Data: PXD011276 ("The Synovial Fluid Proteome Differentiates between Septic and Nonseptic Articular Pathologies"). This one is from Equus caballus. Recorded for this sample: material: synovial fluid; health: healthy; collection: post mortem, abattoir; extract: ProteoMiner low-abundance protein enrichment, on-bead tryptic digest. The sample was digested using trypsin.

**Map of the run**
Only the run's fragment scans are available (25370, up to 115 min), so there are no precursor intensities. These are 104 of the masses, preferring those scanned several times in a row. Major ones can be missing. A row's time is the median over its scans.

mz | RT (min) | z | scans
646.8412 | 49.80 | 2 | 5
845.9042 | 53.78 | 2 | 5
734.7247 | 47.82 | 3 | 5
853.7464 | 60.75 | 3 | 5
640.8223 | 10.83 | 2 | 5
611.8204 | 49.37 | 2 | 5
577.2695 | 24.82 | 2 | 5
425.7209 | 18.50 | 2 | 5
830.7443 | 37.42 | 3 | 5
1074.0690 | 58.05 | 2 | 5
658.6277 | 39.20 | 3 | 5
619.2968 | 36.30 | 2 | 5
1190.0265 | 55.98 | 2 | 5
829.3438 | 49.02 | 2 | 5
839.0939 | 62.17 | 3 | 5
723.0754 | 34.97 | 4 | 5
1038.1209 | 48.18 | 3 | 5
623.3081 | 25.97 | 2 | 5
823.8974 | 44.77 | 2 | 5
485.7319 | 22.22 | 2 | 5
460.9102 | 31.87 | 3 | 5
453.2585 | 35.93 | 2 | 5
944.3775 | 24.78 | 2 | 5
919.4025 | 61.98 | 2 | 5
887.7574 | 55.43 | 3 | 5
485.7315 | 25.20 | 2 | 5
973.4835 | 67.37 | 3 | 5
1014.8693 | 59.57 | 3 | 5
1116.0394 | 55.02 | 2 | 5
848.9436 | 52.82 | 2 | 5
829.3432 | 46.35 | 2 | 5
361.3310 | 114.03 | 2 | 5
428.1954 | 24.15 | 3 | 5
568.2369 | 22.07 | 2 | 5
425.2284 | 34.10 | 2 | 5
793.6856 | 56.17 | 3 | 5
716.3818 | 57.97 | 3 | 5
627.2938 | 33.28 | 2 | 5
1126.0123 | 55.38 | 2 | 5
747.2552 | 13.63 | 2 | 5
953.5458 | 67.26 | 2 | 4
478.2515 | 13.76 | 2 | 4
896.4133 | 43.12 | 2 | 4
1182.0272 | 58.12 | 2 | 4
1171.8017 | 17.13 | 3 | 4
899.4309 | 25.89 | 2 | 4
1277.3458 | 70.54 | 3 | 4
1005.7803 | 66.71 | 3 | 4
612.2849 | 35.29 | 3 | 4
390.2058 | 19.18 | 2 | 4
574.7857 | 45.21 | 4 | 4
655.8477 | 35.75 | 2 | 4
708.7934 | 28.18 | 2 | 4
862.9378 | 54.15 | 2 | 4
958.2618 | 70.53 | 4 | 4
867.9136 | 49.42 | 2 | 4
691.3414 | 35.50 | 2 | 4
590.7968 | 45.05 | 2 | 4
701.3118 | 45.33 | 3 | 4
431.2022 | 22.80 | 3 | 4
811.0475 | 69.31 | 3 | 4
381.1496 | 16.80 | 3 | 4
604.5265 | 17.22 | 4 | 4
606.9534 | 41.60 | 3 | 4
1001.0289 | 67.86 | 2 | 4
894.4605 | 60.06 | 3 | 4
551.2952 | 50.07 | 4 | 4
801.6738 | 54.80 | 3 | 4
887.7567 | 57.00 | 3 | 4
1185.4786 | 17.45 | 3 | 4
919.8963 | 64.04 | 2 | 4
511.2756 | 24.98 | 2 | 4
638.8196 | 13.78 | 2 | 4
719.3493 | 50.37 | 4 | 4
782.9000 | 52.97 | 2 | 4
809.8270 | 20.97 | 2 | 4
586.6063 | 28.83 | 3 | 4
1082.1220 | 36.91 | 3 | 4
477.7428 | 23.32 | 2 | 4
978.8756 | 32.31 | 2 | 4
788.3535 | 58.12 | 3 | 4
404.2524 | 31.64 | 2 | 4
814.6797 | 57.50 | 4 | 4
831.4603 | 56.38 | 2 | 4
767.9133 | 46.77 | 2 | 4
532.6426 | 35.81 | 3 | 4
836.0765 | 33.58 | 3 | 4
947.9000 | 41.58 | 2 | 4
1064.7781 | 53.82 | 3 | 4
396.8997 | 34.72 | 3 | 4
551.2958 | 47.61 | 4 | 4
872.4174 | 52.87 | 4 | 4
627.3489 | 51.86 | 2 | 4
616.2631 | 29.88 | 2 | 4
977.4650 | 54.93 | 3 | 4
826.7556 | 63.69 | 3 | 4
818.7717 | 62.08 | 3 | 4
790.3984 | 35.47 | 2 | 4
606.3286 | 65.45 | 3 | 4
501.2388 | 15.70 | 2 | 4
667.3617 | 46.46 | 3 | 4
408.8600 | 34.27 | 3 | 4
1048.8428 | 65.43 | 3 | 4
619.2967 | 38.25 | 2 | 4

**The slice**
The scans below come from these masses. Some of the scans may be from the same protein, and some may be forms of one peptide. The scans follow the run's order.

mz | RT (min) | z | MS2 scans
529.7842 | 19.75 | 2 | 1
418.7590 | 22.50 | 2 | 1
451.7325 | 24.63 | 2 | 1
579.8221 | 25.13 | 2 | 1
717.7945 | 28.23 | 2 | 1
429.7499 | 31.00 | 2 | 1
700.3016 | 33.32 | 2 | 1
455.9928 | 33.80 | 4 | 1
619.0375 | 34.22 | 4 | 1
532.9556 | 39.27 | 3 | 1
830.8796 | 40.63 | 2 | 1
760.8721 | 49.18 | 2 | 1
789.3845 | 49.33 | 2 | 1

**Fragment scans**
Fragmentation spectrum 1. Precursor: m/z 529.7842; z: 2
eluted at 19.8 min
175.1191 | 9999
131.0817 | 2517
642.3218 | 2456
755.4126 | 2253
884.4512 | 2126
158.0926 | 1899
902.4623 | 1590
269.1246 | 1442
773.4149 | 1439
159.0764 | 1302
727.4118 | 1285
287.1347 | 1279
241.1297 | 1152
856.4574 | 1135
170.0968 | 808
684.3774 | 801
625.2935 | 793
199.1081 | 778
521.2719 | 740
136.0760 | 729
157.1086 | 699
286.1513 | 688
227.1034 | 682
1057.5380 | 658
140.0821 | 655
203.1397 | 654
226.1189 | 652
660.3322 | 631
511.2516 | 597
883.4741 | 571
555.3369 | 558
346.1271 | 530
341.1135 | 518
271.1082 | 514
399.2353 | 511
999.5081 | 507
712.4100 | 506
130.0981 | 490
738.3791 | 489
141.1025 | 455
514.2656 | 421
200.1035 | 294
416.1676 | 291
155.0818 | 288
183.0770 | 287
Assignment: RELENLER
Reliability: 99%
Not ruled out: -
Protein: Dickkopf-related protein 3 (DKK3, F6WE78)
Explained peaks:
157.1086,y1-H2O
158.0926,y1-NH3
175.1191,y1
269.1246,b2-NH3
286.1513,b2
287.1347,y2-NH3
399.2353,b3
511.2516,b4-NH3
514.2656,y4-NH3
521.2719,prec-NH3++
625.2935,b5-NH3
642.3218,b5
660.3322,y5
727.4118,a6
738.3791,b6-NH3
755.4126,b6
773.4149,y6
856.4574,a7
884.4512,b7
902.4623,y7

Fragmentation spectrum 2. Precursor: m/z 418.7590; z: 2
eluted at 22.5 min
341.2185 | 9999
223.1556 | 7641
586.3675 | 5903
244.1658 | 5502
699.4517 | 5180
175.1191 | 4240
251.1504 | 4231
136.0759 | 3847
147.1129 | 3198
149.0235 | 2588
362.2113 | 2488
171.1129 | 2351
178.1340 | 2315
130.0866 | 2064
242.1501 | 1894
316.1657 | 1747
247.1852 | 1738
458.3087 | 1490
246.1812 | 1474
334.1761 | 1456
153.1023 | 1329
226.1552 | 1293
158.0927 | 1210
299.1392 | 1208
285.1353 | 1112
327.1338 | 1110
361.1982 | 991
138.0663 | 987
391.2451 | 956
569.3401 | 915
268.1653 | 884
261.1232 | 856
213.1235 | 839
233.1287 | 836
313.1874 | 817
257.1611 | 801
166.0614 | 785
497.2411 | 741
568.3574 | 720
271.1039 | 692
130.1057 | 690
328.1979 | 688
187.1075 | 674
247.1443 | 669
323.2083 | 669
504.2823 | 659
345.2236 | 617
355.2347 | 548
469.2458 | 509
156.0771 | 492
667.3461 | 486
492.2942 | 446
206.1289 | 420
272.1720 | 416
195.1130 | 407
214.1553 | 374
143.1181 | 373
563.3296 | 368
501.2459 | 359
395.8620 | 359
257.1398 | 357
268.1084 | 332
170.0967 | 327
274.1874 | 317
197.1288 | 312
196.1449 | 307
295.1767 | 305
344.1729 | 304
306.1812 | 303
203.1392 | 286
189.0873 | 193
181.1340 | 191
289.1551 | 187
Assignment: HLP[+15.9949]KLGR
Reliability: 40%
Not ruled out: -
Protein: 1-phosphatidylinositol 4,5-bisphosphate phosphodiesterase gamma (PLCG2, F6X0W1), if the peptide is right
Explained peaks:
158.0927,y1-NH3
175.1191,y1
223.1556,a2
251.1504,b2
328.1979,y3-NH3
345.2236,y3
355.2347,internal LP[+15.9949]K
492.2942,b4
569.3401,y5-NH3
586.3675,y5
699.4517,y6

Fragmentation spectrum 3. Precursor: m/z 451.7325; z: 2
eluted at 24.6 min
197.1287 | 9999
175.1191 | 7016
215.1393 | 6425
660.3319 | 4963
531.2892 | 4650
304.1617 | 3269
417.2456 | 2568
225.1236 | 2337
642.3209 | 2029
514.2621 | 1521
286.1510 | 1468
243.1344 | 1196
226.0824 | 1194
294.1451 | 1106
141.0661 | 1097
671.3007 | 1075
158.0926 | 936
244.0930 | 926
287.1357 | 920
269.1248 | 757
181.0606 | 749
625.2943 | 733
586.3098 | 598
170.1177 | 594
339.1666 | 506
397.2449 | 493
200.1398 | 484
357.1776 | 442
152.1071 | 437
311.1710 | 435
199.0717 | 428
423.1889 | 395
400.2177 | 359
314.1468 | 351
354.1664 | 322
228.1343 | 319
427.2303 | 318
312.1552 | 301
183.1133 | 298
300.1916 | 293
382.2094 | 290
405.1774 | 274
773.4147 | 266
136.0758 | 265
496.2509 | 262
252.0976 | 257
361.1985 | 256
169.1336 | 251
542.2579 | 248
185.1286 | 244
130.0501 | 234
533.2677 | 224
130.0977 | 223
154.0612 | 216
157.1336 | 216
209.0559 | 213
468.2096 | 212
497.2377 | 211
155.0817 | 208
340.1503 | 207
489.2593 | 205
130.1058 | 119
Compared with scan 1, the neutral mass is about 156.10 Da lighter. Recurring here: that scan's y1, y5 and y6. Shifted by that mass: scan 1's b3 to 243.1344 (b2 here).
Assignment: ELENLER
Reliability: 99%
Not ruled out: -
Protein: Dickkopf-related protein 3 (DKK3, F6WE78)
Explained peaks:
158.0926,y1-NH3
175.1191,y1
200.1398,internal NL-CO
215.1393,a2
225.1236,b2-H2O
226.0824,internal EN-H2O
228.1343,internal NL
243.1344,b2
244.0930,internal EN
286.1510,y2-H2O
287.1357,y2-NH3
304.1617,y2
339.1666,internal LEN-H2O
354.1664,b3-H2O
357.1776,internal LEN
400.2177,y3-NH3
417.2456,y3
468.2096,b4-H2O
514.2621,y4-NH3
531.2892,y4
642.3209,y5-H2O
660.3319,y5
773.4147,y6

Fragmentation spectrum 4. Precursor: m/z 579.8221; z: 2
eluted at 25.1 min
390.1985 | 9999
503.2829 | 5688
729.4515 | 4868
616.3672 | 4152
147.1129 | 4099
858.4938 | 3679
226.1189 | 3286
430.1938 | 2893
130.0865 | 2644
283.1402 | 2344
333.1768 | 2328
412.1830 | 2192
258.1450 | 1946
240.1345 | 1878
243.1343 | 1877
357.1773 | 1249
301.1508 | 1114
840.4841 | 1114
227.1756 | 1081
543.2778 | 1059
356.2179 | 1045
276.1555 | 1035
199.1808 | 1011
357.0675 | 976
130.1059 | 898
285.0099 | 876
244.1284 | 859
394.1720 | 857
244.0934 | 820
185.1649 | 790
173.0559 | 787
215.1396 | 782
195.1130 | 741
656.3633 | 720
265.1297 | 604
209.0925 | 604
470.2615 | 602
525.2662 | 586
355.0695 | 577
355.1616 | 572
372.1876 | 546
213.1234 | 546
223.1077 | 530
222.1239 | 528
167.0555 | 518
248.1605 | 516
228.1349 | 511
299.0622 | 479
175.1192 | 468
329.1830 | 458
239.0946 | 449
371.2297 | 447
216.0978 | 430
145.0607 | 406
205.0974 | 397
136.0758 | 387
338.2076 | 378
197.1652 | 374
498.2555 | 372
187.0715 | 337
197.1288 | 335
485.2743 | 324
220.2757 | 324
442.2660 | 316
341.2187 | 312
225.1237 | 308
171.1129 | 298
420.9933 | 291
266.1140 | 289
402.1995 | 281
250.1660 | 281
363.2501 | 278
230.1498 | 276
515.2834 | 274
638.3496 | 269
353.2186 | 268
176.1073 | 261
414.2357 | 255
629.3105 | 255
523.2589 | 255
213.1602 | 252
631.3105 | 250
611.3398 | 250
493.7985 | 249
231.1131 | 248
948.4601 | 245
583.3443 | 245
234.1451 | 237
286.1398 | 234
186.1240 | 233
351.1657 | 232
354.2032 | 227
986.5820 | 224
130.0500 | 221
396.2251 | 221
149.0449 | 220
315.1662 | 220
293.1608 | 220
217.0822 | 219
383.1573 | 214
Assignment: GDKELLIGGEK
Reliability: 99%
Not ruled out: -
Protein: Fibrinogen alpha chain (FGA, A0A3Q2HTG2)
Explained peaks:
130.0865,y1-NH3
145.0607,a2
147.1129,y1
171.1129,internal IG
173.0559,b2
187.0715,internal GE
199.1808,internal LL-CO
215.1396,internal EL-CO
225.1237,internal EL-H2O
227.1756,internal LL
228.1349,internal IGG
243.1343,internal EL
244.0934,internal GGE
244.1284,internal DK
258.1450,y2-H2O
276.1555,y2
283.1402,b3-H2O
301.1508,b3
315.1662,y3-H2O
333.1768,y3
338.2076,internal ELL-H2O
341.2187,internal LIGG
353.2186,internal KEL-H2O
356.2179,internal ELL
357.1773,internal IGGE
371.2297,internal KEL
372.1876,y4-H2O
390.1985,y4
402.1995,a4
412.1830,b4-H2O
430.1938,b4
485.2743,y5-H2O
493.7985,y9++
498.2555,b10-NH3++
503.2829,y5
515.2834,a5
525.2662,b5-H2O
543.2778,b5
616.3672,y6
638.3496,b6-H2O
656.3633,b6
729.4515,y7
840.4841,y8-H2O
858.4938,y8
986.5820,y9

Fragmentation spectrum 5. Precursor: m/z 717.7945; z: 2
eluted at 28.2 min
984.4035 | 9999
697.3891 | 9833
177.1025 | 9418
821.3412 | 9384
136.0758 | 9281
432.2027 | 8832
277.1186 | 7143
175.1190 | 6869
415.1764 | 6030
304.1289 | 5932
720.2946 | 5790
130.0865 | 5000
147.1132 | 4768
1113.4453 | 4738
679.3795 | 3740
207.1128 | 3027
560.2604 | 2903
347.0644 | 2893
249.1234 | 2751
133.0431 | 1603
Assignment: SSFEYTC[+57.0215]QPC[+57.0215]R
Reliability: 99%
Not ruled out: -
Protein: Dickkopf-related protein 3 (DKK3, F6WE78)
Explained peaks:
133.0431,imm(C(cam))
136.0758,imm(Y)
175.1190,y1
249.1234,internal FE-CO
277.1186,internal FE
304.1289,b3-H2O
415.1764,y3-NH3
432.2027,y3
560.2604,y4
720.2946,y5
821.3412,y6
984.4035,y7
1113.4453,y8

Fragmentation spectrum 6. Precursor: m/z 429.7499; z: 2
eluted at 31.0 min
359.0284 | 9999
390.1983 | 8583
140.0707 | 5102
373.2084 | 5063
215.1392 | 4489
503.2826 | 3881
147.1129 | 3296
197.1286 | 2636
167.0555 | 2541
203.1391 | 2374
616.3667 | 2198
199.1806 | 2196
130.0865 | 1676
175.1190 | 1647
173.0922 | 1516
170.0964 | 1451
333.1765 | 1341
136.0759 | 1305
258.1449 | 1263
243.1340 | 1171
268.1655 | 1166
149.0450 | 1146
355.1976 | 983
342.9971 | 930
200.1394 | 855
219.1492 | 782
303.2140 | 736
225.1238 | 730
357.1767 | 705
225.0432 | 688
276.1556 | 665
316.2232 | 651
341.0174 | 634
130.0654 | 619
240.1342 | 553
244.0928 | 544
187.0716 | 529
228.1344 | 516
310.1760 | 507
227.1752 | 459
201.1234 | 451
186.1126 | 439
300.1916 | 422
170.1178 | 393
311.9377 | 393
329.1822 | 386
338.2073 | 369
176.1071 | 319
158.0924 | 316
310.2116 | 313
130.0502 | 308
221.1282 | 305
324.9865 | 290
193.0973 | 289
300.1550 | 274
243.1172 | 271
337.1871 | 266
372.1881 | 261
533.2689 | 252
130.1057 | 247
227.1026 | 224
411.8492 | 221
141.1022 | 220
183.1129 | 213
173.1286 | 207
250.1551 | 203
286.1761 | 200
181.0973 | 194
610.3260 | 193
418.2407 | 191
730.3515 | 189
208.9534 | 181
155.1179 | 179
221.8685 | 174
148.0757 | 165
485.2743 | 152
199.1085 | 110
Compared with scan 4, the neutral mass is about 300.14 Da lighter. The peaks in common include scan 4's y1, y2, y3, y4, y5 and y6. Moved by the same mass: that scan's b5 to 243.1340 (b2 here).
Assignment: ELLIGGEK
Reliability: 99%
Not ruled out: -
Protein: Fibrinogen alpha chain (FGA, A0A3Q2HTG2)
Explained peaks:
130.0865,y1-NH3
147.1129,y1
215.1392,a2
225.1238,b2-H2O
228.1344,internal IGG
243.1340,b2
244.0928,internal GGE
258.1449,y2-H2O
276.1556,y2
333.1765,y3
338.2073,b3-H2O
357.1767,internal IGGE
372.1881,y4-H2O
390.1983,y4
485.2743,y5-H2O
503.2826,y5
616.3667,y6

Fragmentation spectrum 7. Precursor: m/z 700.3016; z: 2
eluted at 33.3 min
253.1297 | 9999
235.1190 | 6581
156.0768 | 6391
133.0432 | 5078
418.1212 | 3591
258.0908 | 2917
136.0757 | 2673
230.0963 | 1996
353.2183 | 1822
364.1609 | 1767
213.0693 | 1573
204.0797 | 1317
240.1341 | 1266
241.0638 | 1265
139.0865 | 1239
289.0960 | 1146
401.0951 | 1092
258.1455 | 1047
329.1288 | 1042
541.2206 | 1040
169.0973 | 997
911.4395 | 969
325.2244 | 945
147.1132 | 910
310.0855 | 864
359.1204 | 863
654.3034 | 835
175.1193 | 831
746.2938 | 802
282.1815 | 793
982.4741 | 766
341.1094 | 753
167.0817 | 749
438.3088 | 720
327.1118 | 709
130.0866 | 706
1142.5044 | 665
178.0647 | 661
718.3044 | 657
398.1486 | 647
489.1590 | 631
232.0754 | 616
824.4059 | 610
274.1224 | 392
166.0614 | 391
Assignment: C[+57.0215]PC[+57.0215]ASGLLC[+57.0215]QPH
Reliability: 99%
Not ruled out: -
Protein: Dickkopf-related protein 3 (DKK3, F6WE78)
Explained peaks:
133.0432,a1
156.0768,y1
204.0797,internal C[+57.0215]A-CO
230.0963,a2
232.0754,internal C[+57.0215]A
235.1190,y2-H2O
240.1341,internal SGL-H2O
253.1297,y2
258.0908,b2
258.1455,internal SGL
274.1224,internal LC[+57.0215]
289.0960,internal C[+57.0215]Q
329.1288,internal PC[+57.0215]A
364.1609,y3-NH3
418.1212,b3
489.1590,b4
541.2206,y4
654.3034,y5
718.3044,a7
746.2938,b7
824.4059,y7
911.4395,y8
982.4741,y9
1142.5044,y10

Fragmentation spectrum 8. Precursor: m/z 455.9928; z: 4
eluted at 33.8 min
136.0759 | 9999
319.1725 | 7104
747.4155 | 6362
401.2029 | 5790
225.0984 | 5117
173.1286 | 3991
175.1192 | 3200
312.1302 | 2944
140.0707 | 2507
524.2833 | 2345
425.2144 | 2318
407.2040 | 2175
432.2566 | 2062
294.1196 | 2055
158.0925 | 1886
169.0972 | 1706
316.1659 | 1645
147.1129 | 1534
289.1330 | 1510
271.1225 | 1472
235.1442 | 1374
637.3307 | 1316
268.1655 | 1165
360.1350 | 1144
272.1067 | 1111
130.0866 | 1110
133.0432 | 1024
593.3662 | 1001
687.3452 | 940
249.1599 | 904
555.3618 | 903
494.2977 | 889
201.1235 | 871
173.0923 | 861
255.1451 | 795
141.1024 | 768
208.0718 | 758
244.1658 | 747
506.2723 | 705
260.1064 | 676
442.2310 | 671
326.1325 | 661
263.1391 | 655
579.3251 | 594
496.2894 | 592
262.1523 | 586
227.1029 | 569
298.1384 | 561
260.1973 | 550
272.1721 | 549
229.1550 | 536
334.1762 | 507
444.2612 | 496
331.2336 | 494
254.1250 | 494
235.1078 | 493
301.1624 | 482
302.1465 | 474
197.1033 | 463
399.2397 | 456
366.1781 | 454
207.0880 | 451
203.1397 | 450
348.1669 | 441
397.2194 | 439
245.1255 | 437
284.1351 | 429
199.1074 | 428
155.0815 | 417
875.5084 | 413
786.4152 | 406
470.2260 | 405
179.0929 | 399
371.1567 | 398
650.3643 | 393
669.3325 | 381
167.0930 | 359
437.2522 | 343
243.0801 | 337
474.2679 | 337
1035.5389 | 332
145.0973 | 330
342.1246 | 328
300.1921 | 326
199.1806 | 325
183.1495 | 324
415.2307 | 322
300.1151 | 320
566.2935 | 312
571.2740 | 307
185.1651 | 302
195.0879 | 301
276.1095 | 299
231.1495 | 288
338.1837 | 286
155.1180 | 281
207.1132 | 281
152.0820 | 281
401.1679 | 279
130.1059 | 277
Assignment: SHSLVYVC[+57.0215]KPAFIGSR
Reliability: 99%
Not ruled out: -
Protein: Dickkopf-related protein 3 (DKK3, F6WE78)
Explained peaks:
133.0432,imm(C(cam))
136.0759,imm(Y)
141.1024,internal PA-CO
158.0925,y1-NH3
169.0972,internal PA
173.1286,internal SL-CO
175.1192,y1
197.1033,a2
201.1235,internal SL
207.0880,b2-H2O
225.0984,b2
235.1442,internal VY-CO
245.1255,y2-NH3
260.1064,internal VC[+57.0215]
262.1523,y2
263.1391,internal VY
284.1351,a3
289.1330,internal C[+57.0215]K
294.1196,b3-H2O
300.1921,internal SLV
301.1624,y3-H2O
302.1465,y3-NH3
312.1302,b3
316.1659,internal PAF
319.1725,y3
338.1837,internal HSL
397.2194,a4
407.2040,b4-H2O
415.2307,y4-NH3
425.2144,b4
432.2566,y4
437.2522,internal HSLV
444.2612,internal KPAF
496.2894,a5
506.2723,b5-H2O
524.2833,b5
579.3251,y5
650.3643,y6
669.3325,b6-H2O
687.3452,b6
747.4155,y7
786.4152,b7
875.5084,y8
1035.5389,y9

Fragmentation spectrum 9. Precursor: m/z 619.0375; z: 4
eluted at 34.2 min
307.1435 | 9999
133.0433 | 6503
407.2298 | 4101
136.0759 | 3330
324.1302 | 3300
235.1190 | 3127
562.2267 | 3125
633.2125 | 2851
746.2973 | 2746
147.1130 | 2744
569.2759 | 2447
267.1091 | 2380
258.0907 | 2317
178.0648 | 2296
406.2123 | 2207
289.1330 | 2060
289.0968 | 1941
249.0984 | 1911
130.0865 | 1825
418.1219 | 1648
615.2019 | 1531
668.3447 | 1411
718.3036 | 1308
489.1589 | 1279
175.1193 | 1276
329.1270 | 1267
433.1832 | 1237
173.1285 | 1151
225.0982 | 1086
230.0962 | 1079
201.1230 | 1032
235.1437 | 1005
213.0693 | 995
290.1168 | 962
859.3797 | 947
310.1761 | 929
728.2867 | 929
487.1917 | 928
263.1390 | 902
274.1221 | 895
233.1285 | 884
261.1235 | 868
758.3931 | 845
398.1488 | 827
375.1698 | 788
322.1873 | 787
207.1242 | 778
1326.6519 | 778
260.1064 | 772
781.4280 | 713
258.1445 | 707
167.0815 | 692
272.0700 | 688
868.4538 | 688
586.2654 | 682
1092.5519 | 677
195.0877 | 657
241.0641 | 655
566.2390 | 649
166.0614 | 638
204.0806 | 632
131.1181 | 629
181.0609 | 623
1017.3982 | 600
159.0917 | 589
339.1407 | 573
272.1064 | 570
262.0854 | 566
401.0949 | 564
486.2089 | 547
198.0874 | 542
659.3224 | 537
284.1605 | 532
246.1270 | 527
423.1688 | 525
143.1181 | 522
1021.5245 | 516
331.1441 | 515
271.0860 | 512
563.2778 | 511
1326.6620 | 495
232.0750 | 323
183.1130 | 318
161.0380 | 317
Compared with scan 7, this peptide measures about 1073.53 Da heavier. Recurring here: that scan's b2, b3, b4 and b7. Shifted by that mass: that scan's y2 to 1326.6620 (y11 here).
Assignment: C[+57.0215]PC[+57.0215]ASGLLC[+57.0215]QPHSHSLVYVC[+57.0215]K
Reliability: 99%
Not ruled out: -
Protein: Dickkopf-related protein 3 (DKK3, F6WE78)
Explained peaks:
130.0865,y1-NH3
133.0433,a1
136.0759,imm(Y)
147.1130,y1
173.1285,internal SL-CO
183.1130,internal SL-H2O
201.1230,internal SL
204.0806,internal C[+57.0215]A-CO
207.1242,internal PH-CO
225.0982,internal HS
230.0962,a2
232.0750,internal C[+57.0215]A
235.1190,internal PH
235.1437,internal VY-CO
246.1270,internal LC[+57.0215]-CO
258.0907,b2
258.1445,internal SGL
260.1064,internal VC[+57.0215]
263.1390,internal VY
274.1221,internal LC[+57.0215]
289.0968,internal C[+57.0215]Q
289.1330,y2-H2O
290.1168,y2-NH3
307.1435,y2
329.1270,internal PC[+57.0215]A
406.2123,y3
418.1219,b3
423.1688,internal YVC[+57.0215]
489.1589,b4
569.2759,y4
586.2654,internal PC[+57.0215]ASGL
615.2019,b6-H2O
633.2125,b6
659.3224,internal PHSHSL
668.3447,y5
718.3036,a7
728.2867,b7-H2O
746.2973,b7
781.4280,y6
859.3797,b8
868.4538,y7
1092.5519,y9
1326.6620,y11

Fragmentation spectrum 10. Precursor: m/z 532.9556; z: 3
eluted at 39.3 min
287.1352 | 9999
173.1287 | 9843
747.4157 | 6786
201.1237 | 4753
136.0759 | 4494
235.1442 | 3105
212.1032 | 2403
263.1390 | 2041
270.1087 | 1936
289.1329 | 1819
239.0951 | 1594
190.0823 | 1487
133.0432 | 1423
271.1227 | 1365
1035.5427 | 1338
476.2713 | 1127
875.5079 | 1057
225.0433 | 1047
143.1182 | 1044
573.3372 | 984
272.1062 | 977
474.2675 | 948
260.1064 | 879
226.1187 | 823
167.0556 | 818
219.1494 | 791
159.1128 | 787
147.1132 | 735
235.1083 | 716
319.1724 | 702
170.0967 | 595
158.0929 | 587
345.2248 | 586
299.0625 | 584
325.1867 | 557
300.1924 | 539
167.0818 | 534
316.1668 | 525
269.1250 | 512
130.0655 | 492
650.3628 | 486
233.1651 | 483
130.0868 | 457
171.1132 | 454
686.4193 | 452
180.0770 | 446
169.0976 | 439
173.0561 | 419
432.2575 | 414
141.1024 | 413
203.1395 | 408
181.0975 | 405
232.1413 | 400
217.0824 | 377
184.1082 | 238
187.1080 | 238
Against scan 8, the neutral mass is about 224.10 Da lighter. Recurring here: scan 8's y3, y4, y6, y7, y8 and y9. Shifted by that mass: scan 8's b4 to 201.1237 (b2 here), b5 to 300.1924 (b3 here).
Assignment: SLVYVC[+57.0215]KPAFIGSR
Reliability: 99%
Not ruled out: -
Protein: Dickkopf-related protein 3 (DKK3, F6WE78)
Explained peaks:
133.0432,imm(C(cam))
136.0759,imm(Y)
158.0929,y1-NH3
173.1287,a2
201.1237,b2
300.1924,b3
316.1668,internal PAF
319.1724,y3
432.2575,y4
650.3628,y6
747.4157,y7
875.5079,y8
1035.5427,y9

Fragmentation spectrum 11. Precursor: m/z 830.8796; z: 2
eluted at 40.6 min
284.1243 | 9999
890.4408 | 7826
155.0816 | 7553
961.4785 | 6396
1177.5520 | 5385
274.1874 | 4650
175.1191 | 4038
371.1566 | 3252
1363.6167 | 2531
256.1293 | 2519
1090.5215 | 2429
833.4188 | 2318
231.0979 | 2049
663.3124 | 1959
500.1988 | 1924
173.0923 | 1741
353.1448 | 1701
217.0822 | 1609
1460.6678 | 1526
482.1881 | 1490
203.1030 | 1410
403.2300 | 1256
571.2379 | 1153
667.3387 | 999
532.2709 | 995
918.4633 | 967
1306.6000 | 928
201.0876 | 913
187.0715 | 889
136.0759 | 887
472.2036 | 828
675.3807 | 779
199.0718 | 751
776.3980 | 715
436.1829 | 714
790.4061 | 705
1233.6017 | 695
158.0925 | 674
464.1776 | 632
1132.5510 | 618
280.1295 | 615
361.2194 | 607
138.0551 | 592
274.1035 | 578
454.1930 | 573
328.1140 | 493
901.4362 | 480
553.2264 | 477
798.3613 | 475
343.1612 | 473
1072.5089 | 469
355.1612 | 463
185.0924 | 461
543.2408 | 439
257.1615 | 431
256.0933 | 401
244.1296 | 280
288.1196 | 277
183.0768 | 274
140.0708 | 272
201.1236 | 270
Assignment: EAPGESEAGGLMEEVR
Reliability: 99%
Not ruled out: -
Protein: Dickkopf-related protein 3 (DKK3, F6WE78)
Explained peaks:
155.0816,internal PG
158.0925,y1-NH3
173.0923,a2
175.1191,y1
183.0768,b2-H2O
187.0715,internal GE
199.0718,internal ES-H2O
201.0876,b2
217.0822,internal ES
256.0933,internal GES-H2O
257.1615,y2-NH3
274.1035,internal GES
274.1874,y2
280.1295,b3-H2O
284.1243,internal PGE
288.1196,internal SEA
355.1612,b4
371.1566,internal PGES
403.2300,y3
500.1988,internal PGESE
532.2709,y4
543.2408,a6
553.2264,b6-H2O
571.2379,b6
663.3124,y5
776.3980,y6
833.4188,y7
890.4408,y8
961.4785,y9
1072.5089,y10-H2O
1090.5215,y10
1177.5520,y11
1306.6000,y12
1363.6167,y13
1460.6678,y14
Looks chimeric with: TEIDKPSQMQVTDVQDNSISVR [z=3] - b2 231.0979, y3 361.2194, y6 675.3807, y7 790.4061, y8 918.4633, y11 1233.6017

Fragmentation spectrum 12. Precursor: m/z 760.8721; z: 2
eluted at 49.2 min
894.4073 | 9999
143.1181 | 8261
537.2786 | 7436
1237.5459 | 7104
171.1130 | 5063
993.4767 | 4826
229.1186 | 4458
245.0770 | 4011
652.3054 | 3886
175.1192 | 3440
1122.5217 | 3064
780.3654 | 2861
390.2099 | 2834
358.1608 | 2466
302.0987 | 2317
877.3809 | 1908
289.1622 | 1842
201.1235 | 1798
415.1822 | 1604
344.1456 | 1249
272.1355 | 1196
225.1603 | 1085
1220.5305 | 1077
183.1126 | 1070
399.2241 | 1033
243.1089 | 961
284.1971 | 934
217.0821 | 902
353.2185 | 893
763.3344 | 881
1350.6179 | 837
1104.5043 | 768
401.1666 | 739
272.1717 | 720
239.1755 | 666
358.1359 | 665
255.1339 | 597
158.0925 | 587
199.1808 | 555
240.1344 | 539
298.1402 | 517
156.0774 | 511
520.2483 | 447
Assignment: GLIDEVNQDFTNR
Reliability: 99%
Not ruled out: -
Protein: Fibrinogen alpha chain (FGA, A0A3Q2HTG2)
Explained peaks:
143.1181,a2
158.0925,y1-NH3
171.1130,b2
175.1192,y1
201.1235,internal ID-CO
217.0821,internal DE-CO
229.1186,internal ID
243.1089,internal NQ
245.0770,internal DE
272.1355,y2-NH3
284.1971,b3
289.1622,y2
344.1456,internal DEV
358.1359,internal NQD
358.1608,internal IDE
390.2099,y3
399.2241,b4
520.2483,y4-NH3
537.2786,y4
652.3054,y5
763.3344,y6-NH3
780.3654,y6
877.3809,y7-NH3
894.4073,y7
993.4767,y8
1104.5043,y9-H2O
1122.5217,y9
1237.5459,y10
1350.6179,y11

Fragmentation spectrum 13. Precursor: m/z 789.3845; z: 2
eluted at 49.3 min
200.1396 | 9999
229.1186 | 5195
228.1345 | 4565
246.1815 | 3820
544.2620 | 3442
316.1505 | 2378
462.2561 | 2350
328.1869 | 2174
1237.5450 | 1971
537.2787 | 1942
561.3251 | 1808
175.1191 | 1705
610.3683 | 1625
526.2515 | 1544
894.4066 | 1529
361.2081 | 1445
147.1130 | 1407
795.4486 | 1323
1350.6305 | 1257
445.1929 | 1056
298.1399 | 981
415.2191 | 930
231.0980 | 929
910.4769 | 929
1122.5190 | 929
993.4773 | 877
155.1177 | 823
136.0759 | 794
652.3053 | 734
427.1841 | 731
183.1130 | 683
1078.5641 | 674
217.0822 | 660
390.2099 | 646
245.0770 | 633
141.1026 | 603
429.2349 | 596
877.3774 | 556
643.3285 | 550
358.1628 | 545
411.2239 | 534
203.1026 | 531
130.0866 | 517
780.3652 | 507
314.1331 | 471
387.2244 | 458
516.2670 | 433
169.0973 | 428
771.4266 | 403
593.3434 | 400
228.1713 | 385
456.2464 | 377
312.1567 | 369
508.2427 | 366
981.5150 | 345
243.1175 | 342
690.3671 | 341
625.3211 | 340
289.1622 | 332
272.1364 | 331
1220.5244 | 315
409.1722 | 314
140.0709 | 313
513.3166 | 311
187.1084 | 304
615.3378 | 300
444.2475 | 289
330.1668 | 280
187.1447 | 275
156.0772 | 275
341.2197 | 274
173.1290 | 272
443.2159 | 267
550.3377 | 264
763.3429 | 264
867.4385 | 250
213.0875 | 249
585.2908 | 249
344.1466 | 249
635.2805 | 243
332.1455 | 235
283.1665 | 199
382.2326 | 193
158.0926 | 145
Relative to scan 12, this peptide measures about 57.02 Da heavier. Recurring here: that scan's y4, y5, y6, y7, y8, y9, y10 and y11. Shifted by that mass: that scan's b2 to 228.1345, b3 to 341.2197, b4 to 456.2464.
Assignment: [+57.0215]-GLIDEVNQDFTNR
Reliability: 70%
Not ruled out: -
Protein: Fibrinogen alpha chain (FGA, A0A3Q2HTG2), if the peptide is right
Explained peaks:
158.0926,y1-NH3
175.1191,y1
200.1396,a2
228.1345,b2
272.1364,y2-NH3
289.1622,y2
341.2197,b3
344.1466,internal DEV
358.1628,internal IDE
390.2099,y3
456.2464,b4
537.2787,y4
585.2908,b5
635.2805,y5-NH3
652.3053,y5
763.3429,y6-NH3
780.3652,y6
877.3774,y7-NH3
894.4066,y7
993.4773,y8
1122.5190,y9
1220.5244,y10-NH3
1237.5450,y10
1350.6305,y11

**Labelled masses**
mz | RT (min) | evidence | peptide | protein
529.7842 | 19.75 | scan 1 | RELENLER | DKK3
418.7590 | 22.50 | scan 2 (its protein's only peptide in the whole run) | HLP[+15.9949]KLGR (only a guess) | PLCG2, if the peptide is right (rests on one peptide)
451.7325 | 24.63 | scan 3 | ELENLER | DKK3
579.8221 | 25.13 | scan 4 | GDKELLIGGEK | FGA
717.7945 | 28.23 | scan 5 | SSFEYTC[+57.0215]QPC[+57.0215]R | DKK3
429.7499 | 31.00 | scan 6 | ELLIGGEK | FGA
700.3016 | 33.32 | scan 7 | C[+57.0215]PC[+57.0215]ASGLLC[+57.0215]QPH | DKK3
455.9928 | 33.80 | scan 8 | SHSLVYVC[+57.0215]KPAFIGSR | DKK3
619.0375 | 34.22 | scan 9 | C[+57.0215]PC[+57.0215]ASGLLC[+57.0215]QPHSHSLVYVC[+57.0215]K | DKK3
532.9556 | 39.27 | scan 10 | SLVYVC[+57.0215]KPAFIGSR | DKK3
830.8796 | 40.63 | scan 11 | EAPGESEAGGLMEEVR | DKK3
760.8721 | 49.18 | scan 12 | GLIDEVNQDFTNR | FGA
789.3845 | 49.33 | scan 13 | [+57.0215]-GLIDEVNQDFTNR (uncertain) | FGA, if the peptide is right

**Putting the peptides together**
- Scans 1, 3, 5, 7, 8, 9, 10 and 11: 8 peptides of Dickkopf-related protein 3 (DKK3, F6WE78). These scans cover residues 280-290, 383-410 and 421-444 of its 467 residues.
- Scans 4, 6 and 12: 3 peptides of Fibrinogen alpha chain (FGA, A0A3Q2HTG2). These scans cover residues 69-81 and 544-554 of its 733 residues. Scan 13 may belong here too.